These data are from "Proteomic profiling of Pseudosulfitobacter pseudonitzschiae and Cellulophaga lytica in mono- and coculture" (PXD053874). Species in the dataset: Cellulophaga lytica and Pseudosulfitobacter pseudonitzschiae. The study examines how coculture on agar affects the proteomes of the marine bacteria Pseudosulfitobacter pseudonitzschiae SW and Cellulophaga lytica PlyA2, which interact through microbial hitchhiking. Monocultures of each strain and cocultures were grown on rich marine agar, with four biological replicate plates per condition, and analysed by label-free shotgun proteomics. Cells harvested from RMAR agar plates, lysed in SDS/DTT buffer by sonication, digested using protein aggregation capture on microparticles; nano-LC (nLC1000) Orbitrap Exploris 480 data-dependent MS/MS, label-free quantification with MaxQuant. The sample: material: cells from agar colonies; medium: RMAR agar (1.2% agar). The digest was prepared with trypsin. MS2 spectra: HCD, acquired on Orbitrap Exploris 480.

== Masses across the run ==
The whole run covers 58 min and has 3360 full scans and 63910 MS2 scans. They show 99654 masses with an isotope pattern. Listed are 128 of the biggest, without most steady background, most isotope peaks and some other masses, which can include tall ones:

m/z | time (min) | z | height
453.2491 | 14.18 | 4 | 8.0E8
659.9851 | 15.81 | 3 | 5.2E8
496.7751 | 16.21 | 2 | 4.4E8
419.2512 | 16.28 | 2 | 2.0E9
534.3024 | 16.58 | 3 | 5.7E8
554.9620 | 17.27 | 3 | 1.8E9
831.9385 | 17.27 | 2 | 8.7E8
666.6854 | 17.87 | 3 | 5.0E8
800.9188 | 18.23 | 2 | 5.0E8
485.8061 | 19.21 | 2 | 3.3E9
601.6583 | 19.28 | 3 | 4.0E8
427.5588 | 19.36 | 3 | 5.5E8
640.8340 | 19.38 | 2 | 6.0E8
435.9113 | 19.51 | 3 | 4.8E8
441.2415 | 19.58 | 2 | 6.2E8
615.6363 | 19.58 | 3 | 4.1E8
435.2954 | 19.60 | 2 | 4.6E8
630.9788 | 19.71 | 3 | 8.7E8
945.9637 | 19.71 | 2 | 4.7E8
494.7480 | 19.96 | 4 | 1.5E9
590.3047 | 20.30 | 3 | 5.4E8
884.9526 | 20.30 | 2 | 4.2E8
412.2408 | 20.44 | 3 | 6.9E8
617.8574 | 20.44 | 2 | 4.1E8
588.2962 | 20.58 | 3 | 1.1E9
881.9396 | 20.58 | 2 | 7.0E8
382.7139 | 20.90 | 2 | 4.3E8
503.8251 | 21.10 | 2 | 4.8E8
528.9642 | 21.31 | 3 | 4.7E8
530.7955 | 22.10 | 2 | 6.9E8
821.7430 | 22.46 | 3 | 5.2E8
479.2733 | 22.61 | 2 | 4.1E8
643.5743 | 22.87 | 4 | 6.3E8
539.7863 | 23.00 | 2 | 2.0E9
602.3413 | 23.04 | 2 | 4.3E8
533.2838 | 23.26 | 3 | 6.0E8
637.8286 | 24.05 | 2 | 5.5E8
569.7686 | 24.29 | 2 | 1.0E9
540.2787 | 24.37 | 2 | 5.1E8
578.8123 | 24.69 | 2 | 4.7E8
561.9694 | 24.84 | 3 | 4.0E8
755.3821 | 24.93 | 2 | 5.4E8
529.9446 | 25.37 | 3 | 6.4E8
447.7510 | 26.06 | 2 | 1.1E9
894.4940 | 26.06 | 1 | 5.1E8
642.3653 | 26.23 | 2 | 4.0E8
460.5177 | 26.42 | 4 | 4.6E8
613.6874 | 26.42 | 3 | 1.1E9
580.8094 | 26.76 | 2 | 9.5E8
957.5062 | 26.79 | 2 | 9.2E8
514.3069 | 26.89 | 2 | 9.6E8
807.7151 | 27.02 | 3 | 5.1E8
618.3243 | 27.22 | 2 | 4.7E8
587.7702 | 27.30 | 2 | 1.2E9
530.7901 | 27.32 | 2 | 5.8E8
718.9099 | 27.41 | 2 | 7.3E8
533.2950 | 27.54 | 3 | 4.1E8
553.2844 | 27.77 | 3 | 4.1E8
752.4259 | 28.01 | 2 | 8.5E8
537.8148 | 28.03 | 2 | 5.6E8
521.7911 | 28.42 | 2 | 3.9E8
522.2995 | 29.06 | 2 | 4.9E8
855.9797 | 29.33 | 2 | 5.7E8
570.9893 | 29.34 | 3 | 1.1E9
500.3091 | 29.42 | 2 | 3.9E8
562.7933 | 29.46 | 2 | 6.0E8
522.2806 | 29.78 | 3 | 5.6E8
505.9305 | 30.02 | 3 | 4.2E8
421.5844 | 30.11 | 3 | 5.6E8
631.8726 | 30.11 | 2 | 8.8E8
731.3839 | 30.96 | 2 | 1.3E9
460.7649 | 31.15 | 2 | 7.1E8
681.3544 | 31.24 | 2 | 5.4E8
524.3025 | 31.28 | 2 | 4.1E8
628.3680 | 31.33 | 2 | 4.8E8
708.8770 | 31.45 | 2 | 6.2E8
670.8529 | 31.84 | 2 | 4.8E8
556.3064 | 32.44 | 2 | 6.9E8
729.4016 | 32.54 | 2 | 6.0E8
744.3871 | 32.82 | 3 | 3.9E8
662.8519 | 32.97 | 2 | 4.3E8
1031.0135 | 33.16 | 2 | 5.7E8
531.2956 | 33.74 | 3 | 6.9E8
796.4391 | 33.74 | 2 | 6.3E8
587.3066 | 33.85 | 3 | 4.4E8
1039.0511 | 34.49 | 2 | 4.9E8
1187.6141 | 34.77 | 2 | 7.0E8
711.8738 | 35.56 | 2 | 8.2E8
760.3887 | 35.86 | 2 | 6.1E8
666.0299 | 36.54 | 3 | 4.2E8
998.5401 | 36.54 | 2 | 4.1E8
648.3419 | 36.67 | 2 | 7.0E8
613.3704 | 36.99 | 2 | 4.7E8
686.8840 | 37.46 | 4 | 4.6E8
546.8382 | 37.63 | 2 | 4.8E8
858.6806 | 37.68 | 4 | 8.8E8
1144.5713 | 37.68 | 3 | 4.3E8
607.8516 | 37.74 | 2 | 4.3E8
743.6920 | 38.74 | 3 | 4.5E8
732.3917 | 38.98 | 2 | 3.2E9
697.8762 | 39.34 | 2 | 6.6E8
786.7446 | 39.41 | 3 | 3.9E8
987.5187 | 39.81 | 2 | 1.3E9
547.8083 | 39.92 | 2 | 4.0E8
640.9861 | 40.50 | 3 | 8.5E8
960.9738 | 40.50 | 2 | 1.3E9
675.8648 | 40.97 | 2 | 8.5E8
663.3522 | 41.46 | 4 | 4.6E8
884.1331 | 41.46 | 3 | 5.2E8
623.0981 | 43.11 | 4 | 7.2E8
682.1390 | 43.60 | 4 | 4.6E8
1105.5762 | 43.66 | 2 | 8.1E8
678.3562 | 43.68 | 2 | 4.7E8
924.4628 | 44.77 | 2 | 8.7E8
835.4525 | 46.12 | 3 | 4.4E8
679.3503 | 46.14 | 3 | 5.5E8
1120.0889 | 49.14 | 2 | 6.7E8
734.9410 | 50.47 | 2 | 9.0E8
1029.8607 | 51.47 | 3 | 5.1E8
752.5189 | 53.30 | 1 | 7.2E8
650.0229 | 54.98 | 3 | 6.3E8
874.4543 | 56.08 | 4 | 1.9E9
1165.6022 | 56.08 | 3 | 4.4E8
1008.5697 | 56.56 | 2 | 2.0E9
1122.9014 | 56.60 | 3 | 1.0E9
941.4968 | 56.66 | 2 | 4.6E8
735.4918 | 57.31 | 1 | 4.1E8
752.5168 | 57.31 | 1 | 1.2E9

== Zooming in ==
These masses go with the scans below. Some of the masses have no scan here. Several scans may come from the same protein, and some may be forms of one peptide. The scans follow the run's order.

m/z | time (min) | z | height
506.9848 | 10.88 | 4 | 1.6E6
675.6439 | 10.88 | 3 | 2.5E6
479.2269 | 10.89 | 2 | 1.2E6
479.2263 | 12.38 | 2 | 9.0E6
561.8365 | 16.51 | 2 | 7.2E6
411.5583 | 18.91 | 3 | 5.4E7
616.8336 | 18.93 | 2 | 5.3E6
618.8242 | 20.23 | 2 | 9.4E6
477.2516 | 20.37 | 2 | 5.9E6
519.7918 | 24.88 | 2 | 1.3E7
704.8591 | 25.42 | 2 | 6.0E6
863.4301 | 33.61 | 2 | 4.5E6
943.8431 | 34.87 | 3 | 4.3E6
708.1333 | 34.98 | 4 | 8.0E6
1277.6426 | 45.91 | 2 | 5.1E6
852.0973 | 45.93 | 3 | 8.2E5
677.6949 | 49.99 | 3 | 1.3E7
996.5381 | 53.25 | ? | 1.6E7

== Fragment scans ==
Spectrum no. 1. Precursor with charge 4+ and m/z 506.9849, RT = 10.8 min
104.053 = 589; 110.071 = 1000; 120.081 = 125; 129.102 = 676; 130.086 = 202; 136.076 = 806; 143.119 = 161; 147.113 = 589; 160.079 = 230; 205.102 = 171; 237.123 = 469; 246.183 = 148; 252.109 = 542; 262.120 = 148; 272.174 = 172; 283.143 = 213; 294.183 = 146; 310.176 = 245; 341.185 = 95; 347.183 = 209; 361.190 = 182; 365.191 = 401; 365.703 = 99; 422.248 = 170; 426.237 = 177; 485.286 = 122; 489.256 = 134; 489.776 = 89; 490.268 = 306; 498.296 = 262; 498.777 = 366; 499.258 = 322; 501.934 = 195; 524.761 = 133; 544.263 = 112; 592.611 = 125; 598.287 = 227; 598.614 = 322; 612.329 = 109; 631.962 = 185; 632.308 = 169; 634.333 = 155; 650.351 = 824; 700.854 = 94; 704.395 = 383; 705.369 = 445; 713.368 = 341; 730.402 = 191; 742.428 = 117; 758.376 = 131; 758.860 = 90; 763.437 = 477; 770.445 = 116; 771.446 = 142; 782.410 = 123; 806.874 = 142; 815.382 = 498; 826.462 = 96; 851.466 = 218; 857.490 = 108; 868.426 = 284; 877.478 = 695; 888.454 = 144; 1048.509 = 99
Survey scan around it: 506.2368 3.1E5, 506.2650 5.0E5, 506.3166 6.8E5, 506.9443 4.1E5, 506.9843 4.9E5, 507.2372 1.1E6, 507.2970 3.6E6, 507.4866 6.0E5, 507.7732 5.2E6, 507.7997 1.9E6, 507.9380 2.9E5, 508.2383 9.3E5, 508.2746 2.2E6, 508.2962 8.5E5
Best hit: MTYNDSHKHESNFTSVK (99%)
From: Phosphoribosylformylglycinamidine synthase (purL, F0RIM6)
Interpreted peaks: 110.071 (H immonium) | 136.076 (Y immonium) | 129.102 (y1-H2O) | 147.113 (y1) | 104.053 (M immonium) | 815.382 (y14++) | 598.287 (y15+++) | 130.086 (y1-NH3) | 631.962 (y16+++) | 205.102 (a2) | 246.183 (y2) | 806.874 (y14-NH3++) | 524.761 (y9++) | 758.376 (y13++) | 120.081 (F immonium) | 782.410 (y7) | 1048.509 (y9) | 700.854 (y12++)
Likely also present: HNIPTAAYK, 2+, precursor 507.77. Ions: 252.109 (b2) | 310.176 (y2) | 634.333 (b6) | 650.351 (y6) | 705.369 (b7) | 763.437 (y7) | 877.478 (y8)

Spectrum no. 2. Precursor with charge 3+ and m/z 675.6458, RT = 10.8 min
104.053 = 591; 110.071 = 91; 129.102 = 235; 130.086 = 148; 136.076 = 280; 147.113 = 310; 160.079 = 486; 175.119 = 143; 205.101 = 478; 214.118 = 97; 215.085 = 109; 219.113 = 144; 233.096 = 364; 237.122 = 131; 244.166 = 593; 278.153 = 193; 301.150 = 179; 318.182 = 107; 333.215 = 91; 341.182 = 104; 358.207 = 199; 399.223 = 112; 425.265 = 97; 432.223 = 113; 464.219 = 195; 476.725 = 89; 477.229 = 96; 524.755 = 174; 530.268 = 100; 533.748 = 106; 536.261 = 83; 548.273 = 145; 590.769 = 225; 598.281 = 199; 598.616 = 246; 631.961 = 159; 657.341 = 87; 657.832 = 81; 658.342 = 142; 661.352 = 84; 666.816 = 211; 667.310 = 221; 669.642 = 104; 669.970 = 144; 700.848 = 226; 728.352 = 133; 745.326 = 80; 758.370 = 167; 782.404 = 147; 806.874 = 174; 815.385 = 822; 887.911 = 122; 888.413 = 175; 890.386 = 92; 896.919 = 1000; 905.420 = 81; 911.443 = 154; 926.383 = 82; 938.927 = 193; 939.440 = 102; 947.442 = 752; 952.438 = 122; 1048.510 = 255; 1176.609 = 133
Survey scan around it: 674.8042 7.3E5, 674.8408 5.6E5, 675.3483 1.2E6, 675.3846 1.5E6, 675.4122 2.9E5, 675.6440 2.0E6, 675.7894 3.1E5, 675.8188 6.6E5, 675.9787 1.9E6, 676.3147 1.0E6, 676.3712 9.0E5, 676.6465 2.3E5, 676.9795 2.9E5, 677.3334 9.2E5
The same neutral mass as scan 1, at another charge and at about the same time. The peaks in common include that scan's y7, y9, y9++, y12++, y13++, y14++, y15+++ and y16+++.
Best hit: MTYNDSHKHESNFTSVK (99%)
From: Phosphoribosylformylglycinamidine synthase (purL, F0RIM6)
Interpreted peaks: 896.919 (y15++) | 815.385 (y14++) | 947.442 (y16++) | 104.053 (M immonium) | 205.101 (a2) | 233.096 (b2) | 147.113 (y1) | 136.076 (Y immonium) | 1048.510 (y9) | 598.616 (y15+++ M+1) | 129.102 (y1-H2O) | 700.848 (y12++) | 598.281 (y15+++) | 938.927 (y16-NH3++) | 888.413 (y15-NH3++) | 524.755 (y9++) | 806.874 (y14-NH3++) | 758.370 (y13++) | 631.961 (y16+++) | 911.443 (y8) | 130.086 (y1-NH3) | 782.404 (y7) | 669.970 (parent-NH3+++) | 1176.609 (y10) | 887.911 (y15-H2O++) | 215.085 (b2-H2O) | 669.642 (parent-H2O+++) | 890.386 (b15++) | 333.215 (y3) | 110.071 (H immonium) | 657.341 (y11++)
Likely also present: GLNGGHSGMDIHR, 2+, precursor 675.82. Ions: 175.119 (y1) | 425.265 (y3) | 536.261 (b6) | 728.352 (y6) | 926.383 (b10) | 952.438 (y8)

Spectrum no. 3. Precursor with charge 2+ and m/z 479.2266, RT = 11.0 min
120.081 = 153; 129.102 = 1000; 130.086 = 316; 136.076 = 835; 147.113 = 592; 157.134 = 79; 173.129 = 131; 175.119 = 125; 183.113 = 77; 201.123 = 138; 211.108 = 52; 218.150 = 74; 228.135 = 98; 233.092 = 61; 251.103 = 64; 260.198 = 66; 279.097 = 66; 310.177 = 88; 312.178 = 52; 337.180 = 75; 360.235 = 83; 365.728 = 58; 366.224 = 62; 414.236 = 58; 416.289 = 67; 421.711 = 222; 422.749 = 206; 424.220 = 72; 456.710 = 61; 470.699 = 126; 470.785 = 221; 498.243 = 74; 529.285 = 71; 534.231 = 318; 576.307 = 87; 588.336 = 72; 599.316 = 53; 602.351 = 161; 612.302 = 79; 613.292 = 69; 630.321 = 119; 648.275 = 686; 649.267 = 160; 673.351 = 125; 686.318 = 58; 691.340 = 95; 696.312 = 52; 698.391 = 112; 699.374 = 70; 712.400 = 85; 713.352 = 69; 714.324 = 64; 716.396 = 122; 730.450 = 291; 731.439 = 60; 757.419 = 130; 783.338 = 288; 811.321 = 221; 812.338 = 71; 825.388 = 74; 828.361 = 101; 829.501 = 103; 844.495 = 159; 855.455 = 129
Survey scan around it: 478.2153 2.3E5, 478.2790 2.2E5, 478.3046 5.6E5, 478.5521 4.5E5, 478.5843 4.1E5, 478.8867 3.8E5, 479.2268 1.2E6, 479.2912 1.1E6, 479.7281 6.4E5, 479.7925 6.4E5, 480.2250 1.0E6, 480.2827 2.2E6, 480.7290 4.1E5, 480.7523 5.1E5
Best hit: DRFDNYK (99%)
From: Phosphoribosylformylglycinamidine synthase (purL, F0RIM6)
Interpreted peaks: 129.102 (y1-H2O) | 136.076 (Y immonium) | 648.275 (b5) | 147.113 (y1) | 534.231 (b4) | 130.086 (y1-NH3) | 421.711 (y6++) | 120.081 (F immonium) | 310.177 (y2) | 825.388 (y6-NH3) | 424.220 (y3) | 686.318 (y5)
Likely also present: LNKQDVLK, 2+, precursor 479.29. Ions: 228.135 (b2) | 260.198 (y2) | 599.316 (b5) | 602.351 (y5) | 730.450 (y6) | 844.495 (y7)

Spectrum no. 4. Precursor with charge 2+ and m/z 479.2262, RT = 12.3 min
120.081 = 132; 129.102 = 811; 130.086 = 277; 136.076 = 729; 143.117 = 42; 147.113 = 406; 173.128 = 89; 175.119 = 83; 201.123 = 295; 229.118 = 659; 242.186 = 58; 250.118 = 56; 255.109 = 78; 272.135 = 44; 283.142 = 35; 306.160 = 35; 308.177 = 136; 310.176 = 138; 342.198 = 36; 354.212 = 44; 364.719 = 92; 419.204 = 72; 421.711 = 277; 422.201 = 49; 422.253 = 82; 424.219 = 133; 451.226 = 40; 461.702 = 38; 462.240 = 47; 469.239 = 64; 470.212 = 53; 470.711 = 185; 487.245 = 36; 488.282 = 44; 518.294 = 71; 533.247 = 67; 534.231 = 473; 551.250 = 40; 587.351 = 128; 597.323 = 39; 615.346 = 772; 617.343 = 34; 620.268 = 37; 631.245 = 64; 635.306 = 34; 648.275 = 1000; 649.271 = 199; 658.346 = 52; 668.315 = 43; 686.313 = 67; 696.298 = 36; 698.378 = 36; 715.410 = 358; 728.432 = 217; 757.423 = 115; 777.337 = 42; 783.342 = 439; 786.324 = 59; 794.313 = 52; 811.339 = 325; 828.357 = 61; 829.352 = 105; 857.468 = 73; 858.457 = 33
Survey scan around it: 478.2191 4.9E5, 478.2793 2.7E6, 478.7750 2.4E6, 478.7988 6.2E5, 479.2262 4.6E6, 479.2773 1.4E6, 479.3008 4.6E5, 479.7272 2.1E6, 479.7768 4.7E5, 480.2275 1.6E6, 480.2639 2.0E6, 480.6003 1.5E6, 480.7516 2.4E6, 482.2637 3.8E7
The same precursor as scan 3. Shared peaks include that scan's b4, b5, y1, y2, y3, y5 and y6++.
Best hit: DRFDNYK (99%)
From: Phosphoribosylformylglycinamidine synthase (purL, F0RIM6)
Interpreted peaks: 648.275 (b5) | 129.102 (y1-H2O) | 136.076 (Y immonium) | 534.231 (b4) | 783.342 (a6) | 147.113 (y1) | 811.339 (b6) | 130.086 (y1-NH3) | 421.711 (y6++) | 470.711 (parent-NH3++) | 310.176 (y2) | 424.219 (y3) | 120.081 (F immonium) | 255.109 (b2-NH3) | 419.204 (b3) | 686.313 (y5) | 533.247 (int RFDN) | 631.245 (b5-NH3) | 794.313 (b6-NH3) | 272.135 (b2)

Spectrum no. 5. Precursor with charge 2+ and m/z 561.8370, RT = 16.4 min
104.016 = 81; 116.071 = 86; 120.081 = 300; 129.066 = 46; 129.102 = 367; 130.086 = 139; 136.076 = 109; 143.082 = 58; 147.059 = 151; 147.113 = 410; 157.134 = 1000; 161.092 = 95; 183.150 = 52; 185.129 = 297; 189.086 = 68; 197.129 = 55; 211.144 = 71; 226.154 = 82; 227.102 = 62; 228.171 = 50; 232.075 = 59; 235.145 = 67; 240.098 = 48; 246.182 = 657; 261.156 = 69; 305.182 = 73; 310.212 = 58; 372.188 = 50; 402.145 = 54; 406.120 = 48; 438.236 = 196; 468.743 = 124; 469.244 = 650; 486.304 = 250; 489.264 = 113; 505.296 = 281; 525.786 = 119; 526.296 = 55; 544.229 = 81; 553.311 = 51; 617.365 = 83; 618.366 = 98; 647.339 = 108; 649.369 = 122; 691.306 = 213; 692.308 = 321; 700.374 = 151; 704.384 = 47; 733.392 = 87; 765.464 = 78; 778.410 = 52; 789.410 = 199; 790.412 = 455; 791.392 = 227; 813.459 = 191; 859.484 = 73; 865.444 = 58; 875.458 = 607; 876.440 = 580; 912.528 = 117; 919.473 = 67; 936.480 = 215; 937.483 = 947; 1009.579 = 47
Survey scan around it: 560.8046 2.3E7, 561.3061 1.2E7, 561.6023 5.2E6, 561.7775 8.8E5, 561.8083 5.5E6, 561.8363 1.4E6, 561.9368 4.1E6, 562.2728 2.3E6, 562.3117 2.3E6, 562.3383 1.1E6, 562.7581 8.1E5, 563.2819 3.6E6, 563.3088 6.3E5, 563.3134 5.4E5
Best hit: LPVINGERPK (90%)
From: Phosphoribosylformylglycinamidine synthase (purL, F0RIM6)
Interpreted peaks: 147.113 (y1) | 129.102 (y1-H2O) | 505.296 (y9++) | 813.459 (y7) | 700.374 (y6) | 130.086 (y1-NH3) | 912.528 (y8) | 226.154 (y2-H2O) | 211.144 (b2) | 310.212 (b3) | 183.150 (a2) | 1009.579 (y9)
Likely also present: AIFGDKAGDVK, 2+, precursor 560.80. Ions: 185.129 (b2) | 246.182 (y2) | 489.264 (y5) | 617.365 (y6) | 789.410 (y8) | 936.480 (y9)

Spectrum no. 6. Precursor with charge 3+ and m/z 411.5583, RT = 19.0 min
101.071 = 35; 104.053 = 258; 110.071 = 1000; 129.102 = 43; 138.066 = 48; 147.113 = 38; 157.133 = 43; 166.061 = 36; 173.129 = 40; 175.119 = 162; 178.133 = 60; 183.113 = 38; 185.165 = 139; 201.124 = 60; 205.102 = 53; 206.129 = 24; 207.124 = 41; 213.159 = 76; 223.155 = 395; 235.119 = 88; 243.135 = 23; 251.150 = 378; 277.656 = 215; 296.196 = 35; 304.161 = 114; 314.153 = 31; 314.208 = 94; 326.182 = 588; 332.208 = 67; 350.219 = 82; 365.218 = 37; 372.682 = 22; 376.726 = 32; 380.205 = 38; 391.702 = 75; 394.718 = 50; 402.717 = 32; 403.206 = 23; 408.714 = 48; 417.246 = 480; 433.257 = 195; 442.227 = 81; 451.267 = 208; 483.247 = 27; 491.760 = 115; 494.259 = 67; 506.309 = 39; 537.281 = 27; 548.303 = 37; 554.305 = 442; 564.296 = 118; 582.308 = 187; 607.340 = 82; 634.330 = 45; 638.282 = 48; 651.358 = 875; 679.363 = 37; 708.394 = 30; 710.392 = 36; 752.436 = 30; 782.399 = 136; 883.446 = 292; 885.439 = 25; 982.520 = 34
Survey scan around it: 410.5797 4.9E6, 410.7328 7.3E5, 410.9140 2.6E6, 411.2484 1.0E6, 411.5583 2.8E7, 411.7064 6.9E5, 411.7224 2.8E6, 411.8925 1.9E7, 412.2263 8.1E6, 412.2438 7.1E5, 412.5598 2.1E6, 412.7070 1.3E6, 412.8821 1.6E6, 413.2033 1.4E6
Best hit: HLVTMPHIER (99%)
From: Phosphoribosylformylglycinamidine synthase (purL, F0RIM6)
Interpreted peaks: 110.071 (H immonium) | 651.358 (y5) | 326.182 (y5++) | 417.246 (y3) | 554.305 (y4) | 223.155 (a2) | 251.150 (b2) | 883.446 (y7) | 104.053 (M immonium) | 277.656 (y4++) | 451.267 (b4) | 433.257 (b4-H2O) | 582.308 (b5) | 175.119 (y1) | 185.165 (int LV-CO) | 782.399 (y6) | 564.296 (b5-H2O) | 491.760 (y8++) | 304.161 (y2) | 314.208 (int LVT) | 235.119 (int PH) | 350.219 (b3) | 442.227 (y7++) | 213.159 (int LV) | 391.702 (y6++) | 332.208 (b3-H2O) | 201.124 (int VT) | 408.714 (b7++) | 634.330 (y5-NH3) | 207.124 (int PH-CO) | 173.129 (int VT-CO) | 183.113 (int VT-H2O) | 548.303 (y9++) | 679.363 (b6) | 296.196 (int LVT-H2O) | 982.520 (y8) | 537.281 (y4-NH3) | 483.247 (y8-NH3++) | 243.135 (int IE)

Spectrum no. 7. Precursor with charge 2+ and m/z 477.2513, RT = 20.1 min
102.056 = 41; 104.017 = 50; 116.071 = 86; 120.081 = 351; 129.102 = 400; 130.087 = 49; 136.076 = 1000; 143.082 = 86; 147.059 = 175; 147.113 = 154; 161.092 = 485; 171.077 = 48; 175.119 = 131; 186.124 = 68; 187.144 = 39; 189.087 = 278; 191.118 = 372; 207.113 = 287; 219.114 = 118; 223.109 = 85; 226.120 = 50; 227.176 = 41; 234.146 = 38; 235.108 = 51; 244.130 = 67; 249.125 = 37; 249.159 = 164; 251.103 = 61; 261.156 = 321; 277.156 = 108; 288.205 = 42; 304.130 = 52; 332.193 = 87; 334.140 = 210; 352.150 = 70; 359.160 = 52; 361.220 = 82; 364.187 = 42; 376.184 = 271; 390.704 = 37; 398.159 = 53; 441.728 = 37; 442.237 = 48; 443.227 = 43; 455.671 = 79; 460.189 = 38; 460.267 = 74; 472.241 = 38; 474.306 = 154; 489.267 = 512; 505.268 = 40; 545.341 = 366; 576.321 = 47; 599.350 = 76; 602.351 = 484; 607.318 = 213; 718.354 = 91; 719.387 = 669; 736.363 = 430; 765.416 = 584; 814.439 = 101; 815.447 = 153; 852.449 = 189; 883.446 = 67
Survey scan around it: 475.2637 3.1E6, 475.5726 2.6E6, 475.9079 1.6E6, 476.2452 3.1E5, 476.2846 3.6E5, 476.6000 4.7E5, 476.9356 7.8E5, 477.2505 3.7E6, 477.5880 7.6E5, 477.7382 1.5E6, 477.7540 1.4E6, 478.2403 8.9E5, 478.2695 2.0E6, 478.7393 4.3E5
Best hit: TSYLLDNK (99%)
From: Phosphoribosylformylglycinamidine synthase (purL, F0RIM6)
Interpreted peaks: 136.076 (Y immonium) | 765.416 (y6) | 489.267 (y4) | 161.092 (a2) | 602.351 (y5) | 129.102 (y1-H2O) | 261.156 (y2) | 189.087 (b2) | 376.184 (y3) | 334.140 (b3-H2O) | 852.449 (y7) | 249.159 (int YL-CO) | 147.113 (y1) | 277.156 (int YL) | 223.109 (int SY-CO) | 352.150 (b3) | 244.130 (y2-NH3) | 251.103 (int SY) | 359.160 (y3-NH3) | 130.087 (y1-NH3) | 171.077 (b2-H2O) | 364.187 (int SYL) | 227.176 (int LL) | 505.268 (int YLLD) | 472.241 (y4-NH3)

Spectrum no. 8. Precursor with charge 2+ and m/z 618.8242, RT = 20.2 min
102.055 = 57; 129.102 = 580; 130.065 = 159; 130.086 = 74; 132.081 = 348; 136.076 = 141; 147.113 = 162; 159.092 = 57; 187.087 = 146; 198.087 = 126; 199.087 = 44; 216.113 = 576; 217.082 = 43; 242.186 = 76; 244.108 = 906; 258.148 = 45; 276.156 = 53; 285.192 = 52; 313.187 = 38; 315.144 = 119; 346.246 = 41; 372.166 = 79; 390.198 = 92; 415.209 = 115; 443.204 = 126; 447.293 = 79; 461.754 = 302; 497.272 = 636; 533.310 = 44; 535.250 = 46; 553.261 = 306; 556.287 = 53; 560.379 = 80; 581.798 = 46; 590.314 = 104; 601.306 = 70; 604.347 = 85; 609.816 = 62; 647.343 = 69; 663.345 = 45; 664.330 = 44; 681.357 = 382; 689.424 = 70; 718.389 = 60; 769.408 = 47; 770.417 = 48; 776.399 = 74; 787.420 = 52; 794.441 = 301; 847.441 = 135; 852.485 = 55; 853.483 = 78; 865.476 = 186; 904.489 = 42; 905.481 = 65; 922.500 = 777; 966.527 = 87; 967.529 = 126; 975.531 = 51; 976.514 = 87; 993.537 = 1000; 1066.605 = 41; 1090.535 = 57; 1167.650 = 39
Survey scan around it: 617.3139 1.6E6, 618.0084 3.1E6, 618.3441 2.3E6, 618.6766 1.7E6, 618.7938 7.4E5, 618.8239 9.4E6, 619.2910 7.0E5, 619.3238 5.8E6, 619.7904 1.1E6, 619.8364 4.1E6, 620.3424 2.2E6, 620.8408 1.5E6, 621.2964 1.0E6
Best hit: GWAGAIKYNEK (99%)
From: Phosphoribosylformylglycinamidine synthase (purL, F0RIM6)
Interpreted peaks: 993.537 (y9) | 244.108 (b2) | 922.500 (y8) | 497.272 (y9++) | 129.102 (y1-H2O) | 216.113 (a2) | 681.357 (y5) | 553.261 (y4) | 461.754 (y8++) | 794.441 (y6) | 865.476 (y7) | 147.113 (y1) | 136.076 (Y immonium) | 847.441 (b8) | 443.204 (b5) | 315.144 (b3) | 415.209 (a5) | 590.314 (y10++) | 390.198 (y3) | 976.514 (y9-NH3) | 372.166 (b4) | 130.086 (y1-NH3) | 905.481 (y8-NH3) | 609.816 (parent-H2O++) | 1090.535 (b10) | 159.092 (W immonium) | 102.055 (E immonium) | 276.156 (y2) | 556.287 (b6) | 975.531 (y9-H2O) | 535.250 (y4-H2O) | 581.798 (y10-NH3++) | 258.148 (y2-H2O) | 663.345 (y5-H2O) | 664.330 (y5-NH3) | 904.489 (y8-H2O) | 313.187 (int AGAI)
Likely also present: LKTDVETVNYEITAKK, 3+, precursor 618.01. Ions: 242.186 (b2) | 346.246 (y3) | 447.293 (y4) | 560.379 (y5) | 689.424 (y6) | 787.420 (b7) | 852.485 (y7) | 966.527 (y8)

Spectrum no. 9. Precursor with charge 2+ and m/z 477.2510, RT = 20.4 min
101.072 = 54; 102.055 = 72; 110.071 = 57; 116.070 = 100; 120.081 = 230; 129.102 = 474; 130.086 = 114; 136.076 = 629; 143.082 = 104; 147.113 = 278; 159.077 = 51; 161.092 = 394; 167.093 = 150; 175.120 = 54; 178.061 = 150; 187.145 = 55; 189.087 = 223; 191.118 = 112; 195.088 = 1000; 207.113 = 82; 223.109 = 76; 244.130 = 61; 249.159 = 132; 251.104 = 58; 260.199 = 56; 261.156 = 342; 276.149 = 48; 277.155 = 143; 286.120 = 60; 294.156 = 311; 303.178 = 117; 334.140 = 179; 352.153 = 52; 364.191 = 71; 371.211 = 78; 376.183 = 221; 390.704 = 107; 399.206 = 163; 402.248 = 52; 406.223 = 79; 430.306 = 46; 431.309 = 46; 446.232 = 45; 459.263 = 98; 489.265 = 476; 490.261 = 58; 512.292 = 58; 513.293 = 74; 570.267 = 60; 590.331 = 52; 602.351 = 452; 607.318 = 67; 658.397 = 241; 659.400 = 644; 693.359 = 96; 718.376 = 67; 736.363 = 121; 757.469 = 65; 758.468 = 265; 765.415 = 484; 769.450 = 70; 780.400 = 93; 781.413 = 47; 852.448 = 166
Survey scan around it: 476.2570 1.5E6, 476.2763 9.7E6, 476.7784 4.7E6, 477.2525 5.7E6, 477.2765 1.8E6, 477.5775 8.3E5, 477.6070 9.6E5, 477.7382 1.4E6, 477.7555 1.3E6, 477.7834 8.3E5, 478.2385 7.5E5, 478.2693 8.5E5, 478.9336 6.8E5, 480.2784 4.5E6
Same precursor as scan 7 and at about the same time. Recurring here: that scan's b3, y1, y2, y3, y4, y5, y6 and y7.
Best hit: TSYLLDNK (99%)
From: Phosphoribosylformylglycinamidine synthase (purL, F0RIM6)
Interpreted peaks: 136.076 (Y immonium) | 765.415 (y6) | 489.265 (y4) | 129.102 (y1-H2O) | 602.351 (y5) | 161.092 (a2) | 261.156 (y2) | 147.113 (y1) | 189.087 (b2) | 376.183 (y3) | 334.140 (b3-H2O) | 852.448 (y7) | 130.086 (y1-NH3) | 244.130 (y2-NH3) | 352.153 (b3)

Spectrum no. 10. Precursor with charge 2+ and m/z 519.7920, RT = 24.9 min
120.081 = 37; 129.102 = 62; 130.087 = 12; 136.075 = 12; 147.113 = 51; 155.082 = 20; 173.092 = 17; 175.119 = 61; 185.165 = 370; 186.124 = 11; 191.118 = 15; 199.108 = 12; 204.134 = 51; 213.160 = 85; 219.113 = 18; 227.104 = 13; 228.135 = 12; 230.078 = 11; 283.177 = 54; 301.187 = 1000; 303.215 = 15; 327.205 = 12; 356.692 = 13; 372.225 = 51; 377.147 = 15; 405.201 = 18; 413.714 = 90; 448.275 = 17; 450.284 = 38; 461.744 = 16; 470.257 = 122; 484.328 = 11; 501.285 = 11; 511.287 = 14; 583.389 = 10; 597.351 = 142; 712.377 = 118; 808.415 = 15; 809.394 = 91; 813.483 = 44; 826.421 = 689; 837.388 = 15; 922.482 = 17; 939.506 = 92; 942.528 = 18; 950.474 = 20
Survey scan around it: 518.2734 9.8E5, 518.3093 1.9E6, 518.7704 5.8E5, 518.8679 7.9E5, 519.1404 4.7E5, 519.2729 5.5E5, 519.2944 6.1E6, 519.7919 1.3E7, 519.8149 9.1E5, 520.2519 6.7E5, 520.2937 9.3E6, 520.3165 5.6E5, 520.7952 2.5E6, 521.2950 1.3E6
Best hit: VINDFFKR (99%)
From: Phosphoribosylformylglycinamidine synthase (purL, F0RIM6)
Interpreted peaks: 826.421 (y6) | 185.165 (a2) | 597.351 (y4) | 470.257 (y7++) | 712.377 (y5) | 939.506 (y7) | 809.394 (y6-NH3) | 413.714 (y6++) | 213.160 (b2) | 175.119 (y1) | 450.284 (y3) | 120.081 (F immonium) | 405.201 (y6-NH3++) | 922.482 (y7-NH3) | 461.744 (y7-NH3++) | 808.415 (y6-H2O) | 303.215 (y2) | 377.147 (int NDF) | 356.692 (y5++) | 228.135 (int IN) | 327.205 (b3) | 230.078 (int ND)

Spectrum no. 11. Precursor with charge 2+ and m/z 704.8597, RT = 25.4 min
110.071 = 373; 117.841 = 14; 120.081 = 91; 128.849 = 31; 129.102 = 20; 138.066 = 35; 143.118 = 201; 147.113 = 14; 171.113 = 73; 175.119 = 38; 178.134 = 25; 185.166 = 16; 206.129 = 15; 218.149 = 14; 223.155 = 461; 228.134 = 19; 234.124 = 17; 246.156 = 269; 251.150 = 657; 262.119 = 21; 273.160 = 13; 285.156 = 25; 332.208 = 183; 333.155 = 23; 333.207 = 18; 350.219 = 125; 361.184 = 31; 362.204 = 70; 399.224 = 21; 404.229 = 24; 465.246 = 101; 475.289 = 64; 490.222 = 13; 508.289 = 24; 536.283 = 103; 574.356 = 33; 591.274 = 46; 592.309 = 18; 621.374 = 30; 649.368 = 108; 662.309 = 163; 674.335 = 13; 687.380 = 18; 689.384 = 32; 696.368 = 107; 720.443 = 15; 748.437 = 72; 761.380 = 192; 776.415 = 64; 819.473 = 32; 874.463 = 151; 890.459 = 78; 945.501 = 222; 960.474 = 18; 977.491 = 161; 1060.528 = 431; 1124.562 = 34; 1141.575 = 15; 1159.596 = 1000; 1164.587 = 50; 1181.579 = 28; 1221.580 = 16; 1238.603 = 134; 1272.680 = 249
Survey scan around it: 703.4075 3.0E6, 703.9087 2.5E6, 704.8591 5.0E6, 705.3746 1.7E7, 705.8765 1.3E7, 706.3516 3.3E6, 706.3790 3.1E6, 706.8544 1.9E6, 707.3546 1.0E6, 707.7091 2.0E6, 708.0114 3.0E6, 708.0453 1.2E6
Best hit: AVGGFSNSDVLGSAK (99%)
From: Phosphoribosylformylglycinamidine synthase (purL, F0RIM6)
Interpreted peaks: 143.118 (a2) | 977.491 (y10) | 1238.603 (y13) | 120.081 (F immonium) | 890.459 (y9) | 171.113 (b2) | 362.204 (y4) | 475.289 (y5) | 776.415 (y8) | 1124.562 (y11) | 574.356 (y6) | 689.384 (y7) | 1181.579 (y12) | 285.156 (b4) | 129.102 (y1-H2O) | 228.134 (b3) | 1221.580 (y13-NH3) | 147.113 (y1) | 218.149 (y2)

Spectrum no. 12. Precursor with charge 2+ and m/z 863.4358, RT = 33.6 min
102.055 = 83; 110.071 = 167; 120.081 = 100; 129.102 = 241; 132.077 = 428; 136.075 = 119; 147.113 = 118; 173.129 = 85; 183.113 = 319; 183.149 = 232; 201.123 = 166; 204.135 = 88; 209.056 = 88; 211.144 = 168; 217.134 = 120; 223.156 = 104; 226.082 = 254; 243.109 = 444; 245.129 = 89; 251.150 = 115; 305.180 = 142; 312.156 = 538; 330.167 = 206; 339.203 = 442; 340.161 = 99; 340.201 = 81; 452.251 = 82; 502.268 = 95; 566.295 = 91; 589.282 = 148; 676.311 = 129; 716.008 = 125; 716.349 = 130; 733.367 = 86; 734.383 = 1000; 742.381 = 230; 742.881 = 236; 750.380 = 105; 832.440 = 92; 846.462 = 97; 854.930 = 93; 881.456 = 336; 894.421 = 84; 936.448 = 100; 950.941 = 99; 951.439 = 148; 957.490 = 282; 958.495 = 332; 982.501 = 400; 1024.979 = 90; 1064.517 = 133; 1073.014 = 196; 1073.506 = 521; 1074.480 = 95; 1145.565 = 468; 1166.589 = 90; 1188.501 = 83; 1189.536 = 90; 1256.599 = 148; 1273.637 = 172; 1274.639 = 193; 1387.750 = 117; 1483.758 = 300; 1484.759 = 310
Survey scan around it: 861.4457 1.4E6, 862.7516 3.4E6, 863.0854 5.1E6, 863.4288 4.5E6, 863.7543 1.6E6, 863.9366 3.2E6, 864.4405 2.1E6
Best hit: NQPLQYTFPANFTGK (99%)
From: Phosphoribosylformylglycinamidine synthase (purL, F0RIM6)
Interpreted peaks: 734.383 (y7) | 1145.565 (y10) | 243.109 (b2) | 339.203 (int QPL) | 982.501 (y9) | 881.456 (y8) | 1484.759 (y13 M+1) | 1483.758 (y13) | 226.082 (b2-NH3) | 129.102 (y1-H2O) | 742.881 (y13++ M+1) | 742.381 (y13++) | 1274.639 (y11 M+1) | 1273.637 (y11) | 1256.599 (b11-H2O) | 305.180 (y3) | 136.075 (Y immonium) | 147.113 (y1) | 750.380 (int PLQYTF) | 120.081 (F immonium) | 340.161 (b3) | 502.268 (int PLQY) | 854.930 (parent-NH3++) | 566.295 (y5) | 204.135 (y2) | 452.251 (y4)

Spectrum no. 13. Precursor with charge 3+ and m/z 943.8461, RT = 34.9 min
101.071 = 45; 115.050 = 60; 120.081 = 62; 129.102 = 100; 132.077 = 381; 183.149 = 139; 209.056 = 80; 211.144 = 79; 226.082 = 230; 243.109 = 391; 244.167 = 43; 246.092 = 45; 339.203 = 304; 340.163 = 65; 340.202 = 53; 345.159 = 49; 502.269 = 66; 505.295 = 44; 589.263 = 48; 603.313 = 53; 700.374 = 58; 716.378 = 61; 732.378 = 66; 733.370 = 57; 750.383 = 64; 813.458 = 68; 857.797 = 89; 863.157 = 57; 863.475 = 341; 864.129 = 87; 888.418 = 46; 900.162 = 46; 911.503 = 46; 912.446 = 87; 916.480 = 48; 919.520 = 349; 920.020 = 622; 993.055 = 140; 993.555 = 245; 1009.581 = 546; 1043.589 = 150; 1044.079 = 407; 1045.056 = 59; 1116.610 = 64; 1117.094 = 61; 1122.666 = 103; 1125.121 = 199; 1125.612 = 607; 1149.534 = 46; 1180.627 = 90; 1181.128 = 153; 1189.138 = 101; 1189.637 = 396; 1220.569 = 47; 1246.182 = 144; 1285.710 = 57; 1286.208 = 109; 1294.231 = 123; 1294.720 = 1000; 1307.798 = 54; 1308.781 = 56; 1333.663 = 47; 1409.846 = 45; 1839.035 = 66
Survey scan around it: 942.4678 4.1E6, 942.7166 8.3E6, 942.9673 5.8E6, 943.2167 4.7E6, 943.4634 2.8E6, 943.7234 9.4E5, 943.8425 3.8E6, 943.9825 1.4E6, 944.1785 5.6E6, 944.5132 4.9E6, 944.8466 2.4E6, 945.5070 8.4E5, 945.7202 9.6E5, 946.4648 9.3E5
Against scan 12, the neutral mass is about 1103.66 Da heavier. Shared peaks include that scan's b2 and b3. Shifted by that mass: scan 12's y2 to 1307.798 (y12 here).
Best hit: NQPLQYTFPANFTGKLPVINGERPK (99%)
From: Phosphoribosylformylglycinamidine synthase (purL, F0RIM6)
Interpreted peaks: 920.020 (y17++ M+1) | 1009.581 (y9) | 243.109 (b2) | 919.520 (y17++) | 339.203 (int QPL) | 993.555 (y18++ M+1) | 226.082 (b2-NH3) | 1125.121 (y20++) | 1181.128 (y21-NH3++ M+1) | 1043.589 (y19++) | 993.055 (y18++) | 1286.208 (y23-NH3++ M+1) | 1122.666 (y10) | 1189.138 (y21++) | 129.102 (y1-H2O) | 1180.627 (y21-NH3++) | 813.458 (y7) | 502.269 (int PLQY) | 340.163 (b3) | 1116.610 (y20-NH3++) | 750.383 (int PLQYTF) | 120.081 (F immonium) | 700.374 (y6) | 1285.710 (y23-NH3++) | 1307.798 (y12) | 603.313 (int PLQYT) | 101.071 (Q immonium) | 505.295 (y9++) | 244.167 (y2)

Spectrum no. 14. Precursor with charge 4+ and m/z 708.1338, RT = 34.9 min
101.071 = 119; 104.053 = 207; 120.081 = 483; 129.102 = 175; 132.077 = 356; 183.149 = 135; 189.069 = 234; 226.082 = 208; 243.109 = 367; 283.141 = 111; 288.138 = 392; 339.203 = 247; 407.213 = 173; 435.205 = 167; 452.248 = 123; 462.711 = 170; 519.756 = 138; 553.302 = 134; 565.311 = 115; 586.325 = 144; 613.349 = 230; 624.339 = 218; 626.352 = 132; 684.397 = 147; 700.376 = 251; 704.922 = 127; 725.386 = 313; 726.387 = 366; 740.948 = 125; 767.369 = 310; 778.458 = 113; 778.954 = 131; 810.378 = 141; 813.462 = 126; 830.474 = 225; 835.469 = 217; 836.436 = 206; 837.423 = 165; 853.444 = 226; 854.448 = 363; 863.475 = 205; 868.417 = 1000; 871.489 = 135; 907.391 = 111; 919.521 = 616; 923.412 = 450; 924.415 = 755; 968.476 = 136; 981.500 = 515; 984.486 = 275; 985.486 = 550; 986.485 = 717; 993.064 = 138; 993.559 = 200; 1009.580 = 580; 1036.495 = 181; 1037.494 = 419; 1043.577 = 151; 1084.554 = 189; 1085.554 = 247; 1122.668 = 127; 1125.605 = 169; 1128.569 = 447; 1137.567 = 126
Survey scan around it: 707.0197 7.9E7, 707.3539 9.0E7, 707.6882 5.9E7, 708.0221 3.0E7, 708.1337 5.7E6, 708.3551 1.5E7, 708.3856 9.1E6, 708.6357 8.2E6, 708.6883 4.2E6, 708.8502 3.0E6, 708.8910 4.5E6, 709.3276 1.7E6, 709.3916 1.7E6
The same neutral mass as scan 13, in a different charge state and at about the same time. The peaks in common include scan 13's b2, y6, y7, y9, y10, y17++, y18++ and y19++.
Best hit: NQPLQYTFPANFTGKLPVINGERPK (99%)
From: Phosphoribosylformylglycinamidine synthase (purL, F0RIM6)
Interpreted peaks: 919.521 (y17++) | 1009.580 (y9) | 120.081 (F immonium) | 243.109 (b2) | 700.376 (y6) | 339.203 (int QPL) | 613.349 (y17+++) | 835.469 (y15++) | 226.082 (b2-NH3) | 993.559 (y18++ M+1) | 129.102 (y1-H2O) | 1043.577 (y19++) | 586.325 (y5) | 993.064 (y18++) | 778.954 (y14++ M+1) | 704.922 (y13++) | 1122.668 (y10) | 813.462 (y7) | 101.071 (Q immonium) | 778.458 (y14++) | 283.141 (int PAN)
Likely also present: ATTKEDYNIVMQTATSAFK, 3+, precursor 707.02. Ions: 452.248 (y4) | 553.302 (y5) | 624.339 (y6) | 725.386 (y7) | 853.444 (y8) | 923.412 (b8) | 984.486 (y9) | 1036.495 (b9)

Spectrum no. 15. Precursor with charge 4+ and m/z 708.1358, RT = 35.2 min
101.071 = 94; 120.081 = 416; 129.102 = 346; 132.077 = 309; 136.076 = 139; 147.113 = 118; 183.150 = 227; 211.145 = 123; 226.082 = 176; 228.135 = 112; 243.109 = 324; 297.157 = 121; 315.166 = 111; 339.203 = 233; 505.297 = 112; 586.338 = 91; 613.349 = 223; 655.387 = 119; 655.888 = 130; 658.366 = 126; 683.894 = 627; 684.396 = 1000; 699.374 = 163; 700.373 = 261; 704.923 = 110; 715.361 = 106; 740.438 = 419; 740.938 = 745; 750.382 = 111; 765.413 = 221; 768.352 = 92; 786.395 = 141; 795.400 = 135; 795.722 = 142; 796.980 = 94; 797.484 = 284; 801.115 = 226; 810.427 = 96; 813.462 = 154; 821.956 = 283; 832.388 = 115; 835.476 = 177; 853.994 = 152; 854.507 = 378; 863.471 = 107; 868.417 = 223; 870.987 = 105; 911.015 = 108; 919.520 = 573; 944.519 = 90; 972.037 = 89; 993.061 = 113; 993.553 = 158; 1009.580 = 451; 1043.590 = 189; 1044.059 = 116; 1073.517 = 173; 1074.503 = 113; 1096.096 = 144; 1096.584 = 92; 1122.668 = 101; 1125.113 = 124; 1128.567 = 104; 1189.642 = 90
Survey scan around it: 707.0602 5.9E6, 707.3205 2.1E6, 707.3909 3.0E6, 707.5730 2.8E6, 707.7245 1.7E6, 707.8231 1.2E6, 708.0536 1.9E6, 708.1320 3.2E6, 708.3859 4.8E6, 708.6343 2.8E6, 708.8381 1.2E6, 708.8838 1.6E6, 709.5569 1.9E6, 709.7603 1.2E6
Same neutral mass as scan 13, at another charge and at about the same time. Shared peaks include that scan's y7, y9, y9++, y10, y17++, y18++, y19++ and y20++.
Best hit: NQPLQYTFPANFTGKLPVINGERPK (99%)
From: Phosphoribosylformylglycinamidine synthase (purL, F0RIM6)
Interpreted peaks: 919.520 (y17++) | 1009.580 (y9) | 120.081 (F immonium) | 129.102 (y1-H2O) | 243.109 (b2) | 700.373 (y6) | 339.203 (int QPL) | 613.349 (y17+++) | 1043.590 (y19++) | 835.476 (y15++) | 226.082 (b2-NH3) | 813.462 (y7) | 136.076 (Y immonium) | 1125.113 (y20++) | 147.113 (y1) | 993.061 (y18++) | 505.297 (y9++) | 750.382 (int PLQYTF) | 704.923 (y13++) | 911.015 (y17-NH3++) | 870.987 (y16++) | 1122.668 (y10) | 101.071 (Q immonium) | 586.338 (y5)

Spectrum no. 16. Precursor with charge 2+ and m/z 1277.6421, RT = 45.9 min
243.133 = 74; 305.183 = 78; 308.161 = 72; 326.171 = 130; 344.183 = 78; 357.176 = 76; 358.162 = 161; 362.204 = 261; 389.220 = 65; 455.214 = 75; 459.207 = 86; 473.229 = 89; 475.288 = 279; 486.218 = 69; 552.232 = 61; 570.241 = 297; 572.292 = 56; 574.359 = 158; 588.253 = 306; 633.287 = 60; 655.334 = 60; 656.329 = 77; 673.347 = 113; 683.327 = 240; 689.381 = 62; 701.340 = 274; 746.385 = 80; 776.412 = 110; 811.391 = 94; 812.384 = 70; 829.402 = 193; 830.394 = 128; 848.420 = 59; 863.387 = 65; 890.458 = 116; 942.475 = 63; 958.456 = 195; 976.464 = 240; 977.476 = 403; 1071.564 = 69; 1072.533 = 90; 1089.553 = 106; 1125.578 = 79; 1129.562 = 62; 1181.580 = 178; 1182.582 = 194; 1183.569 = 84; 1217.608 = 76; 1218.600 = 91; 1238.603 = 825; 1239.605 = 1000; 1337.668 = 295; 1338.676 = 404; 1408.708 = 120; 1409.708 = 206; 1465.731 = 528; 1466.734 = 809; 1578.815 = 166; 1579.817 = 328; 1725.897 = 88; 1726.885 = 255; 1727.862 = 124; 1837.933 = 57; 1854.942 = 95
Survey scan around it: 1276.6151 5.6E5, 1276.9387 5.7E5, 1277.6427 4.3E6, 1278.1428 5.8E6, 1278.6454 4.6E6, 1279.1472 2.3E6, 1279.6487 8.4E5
Relative to scan 11, the neutral mass is about 1145.56 Da heavier. Shared peaks include that scan's y4, y5, y6, y7, y8, y9, y12 and y13.
Best hit: ETLEDIQFLGAVGGFSNSDVLGSAK (99%)
From: Phosphoribosylformylglycinamidine synthase (purL, F0RIM6)
Interpreted peaks: 1239.605 (y13 M+1) | 1238.603 (y13) | 1466.734 (y16 M+1) | 1465.731 (y16) | 1338.676 (y14 M+1) | 588.253 (b5) | 570.241 (b5-H2O) | 1337.668 (y14) | 475.288 (y5) | 701.340 (b6) | 362.204 (y4) | 683.327 (b6-H2O) | 976.464 (b8) | 958.456 (b8-H2O) | 1182.582 (y12 M+1) | 829.402 (b7) | 1181.580 (y12) | 1578.815 (y17) | 358.162 (int LED) | 574.359 (y6) | 326.171 (b3-H2O) | 1408.708 (y15) | 890.458 (y9) | 776.412 (y8) | 1089.553 (b9) | 811.391 (b7-H2O) | 1072.533 (b9-NH3) | 473.229 (b4) | 1725.897 (y18) | 459.207 (int TLED) | 344.183 (b3) | 305.183 (y3) | 357.176 (int DIQ) | 1217.608 (b11) | 455.214 (b4-H2O) | 243.133 (int LE) | 486.218 (int EDIQ) | 389.220 (int IQF) | 689.381 (y7)

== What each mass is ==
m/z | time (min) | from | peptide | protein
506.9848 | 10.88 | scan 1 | MTYNDSHKHESNFTSVK | purL
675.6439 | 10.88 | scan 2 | MTYNDSHKHESNFTSVK | purL
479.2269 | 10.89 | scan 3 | DRFDNYK | purL
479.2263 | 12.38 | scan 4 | DRFDNYK | purL
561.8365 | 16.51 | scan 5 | LPVINGERPK | purL
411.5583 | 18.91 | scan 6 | HLVTMPHIER | purL
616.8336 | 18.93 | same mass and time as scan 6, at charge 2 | HLVTMPHIER | purL
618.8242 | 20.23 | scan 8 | GWAGAIKYNEK | purL
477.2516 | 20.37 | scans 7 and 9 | TSYLLDNK | purL
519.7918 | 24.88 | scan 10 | VINDFFKR | purL
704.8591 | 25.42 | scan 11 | AVGGFSNSDVLGSAK | purL
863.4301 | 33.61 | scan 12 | NQPLQYTFPANFTGK | purL
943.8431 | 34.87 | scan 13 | NQPLQYTFPANFTGKLPVINGERPK | purL
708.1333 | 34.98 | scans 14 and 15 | NQPLQYTFPANFTGKLPVINGERPK | purL
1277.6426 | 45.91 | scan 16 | ETLEDIQFLGAVGGFSNSDVLGSAK | purL
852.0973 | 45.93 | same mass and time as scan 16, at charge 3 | ETLEDIQFLGAVGGFSNSDVLGSAK | purL
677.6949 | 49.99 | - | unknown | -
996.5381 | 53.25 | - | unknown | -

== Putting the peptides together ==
- Scans 1, 2, 3, 4, 5, 6, 7, 8, 9, 10, 11, 12, 13, 14, 15 and 16: 11 peptides of Phosphoribosylformylglycinamidine synthase (purL, F0RIM6). These scans cover residues 937-944, 953-984, 1023-1058, 1062-1069, 1100-1116 and 1185-1194 of its 1231 residues.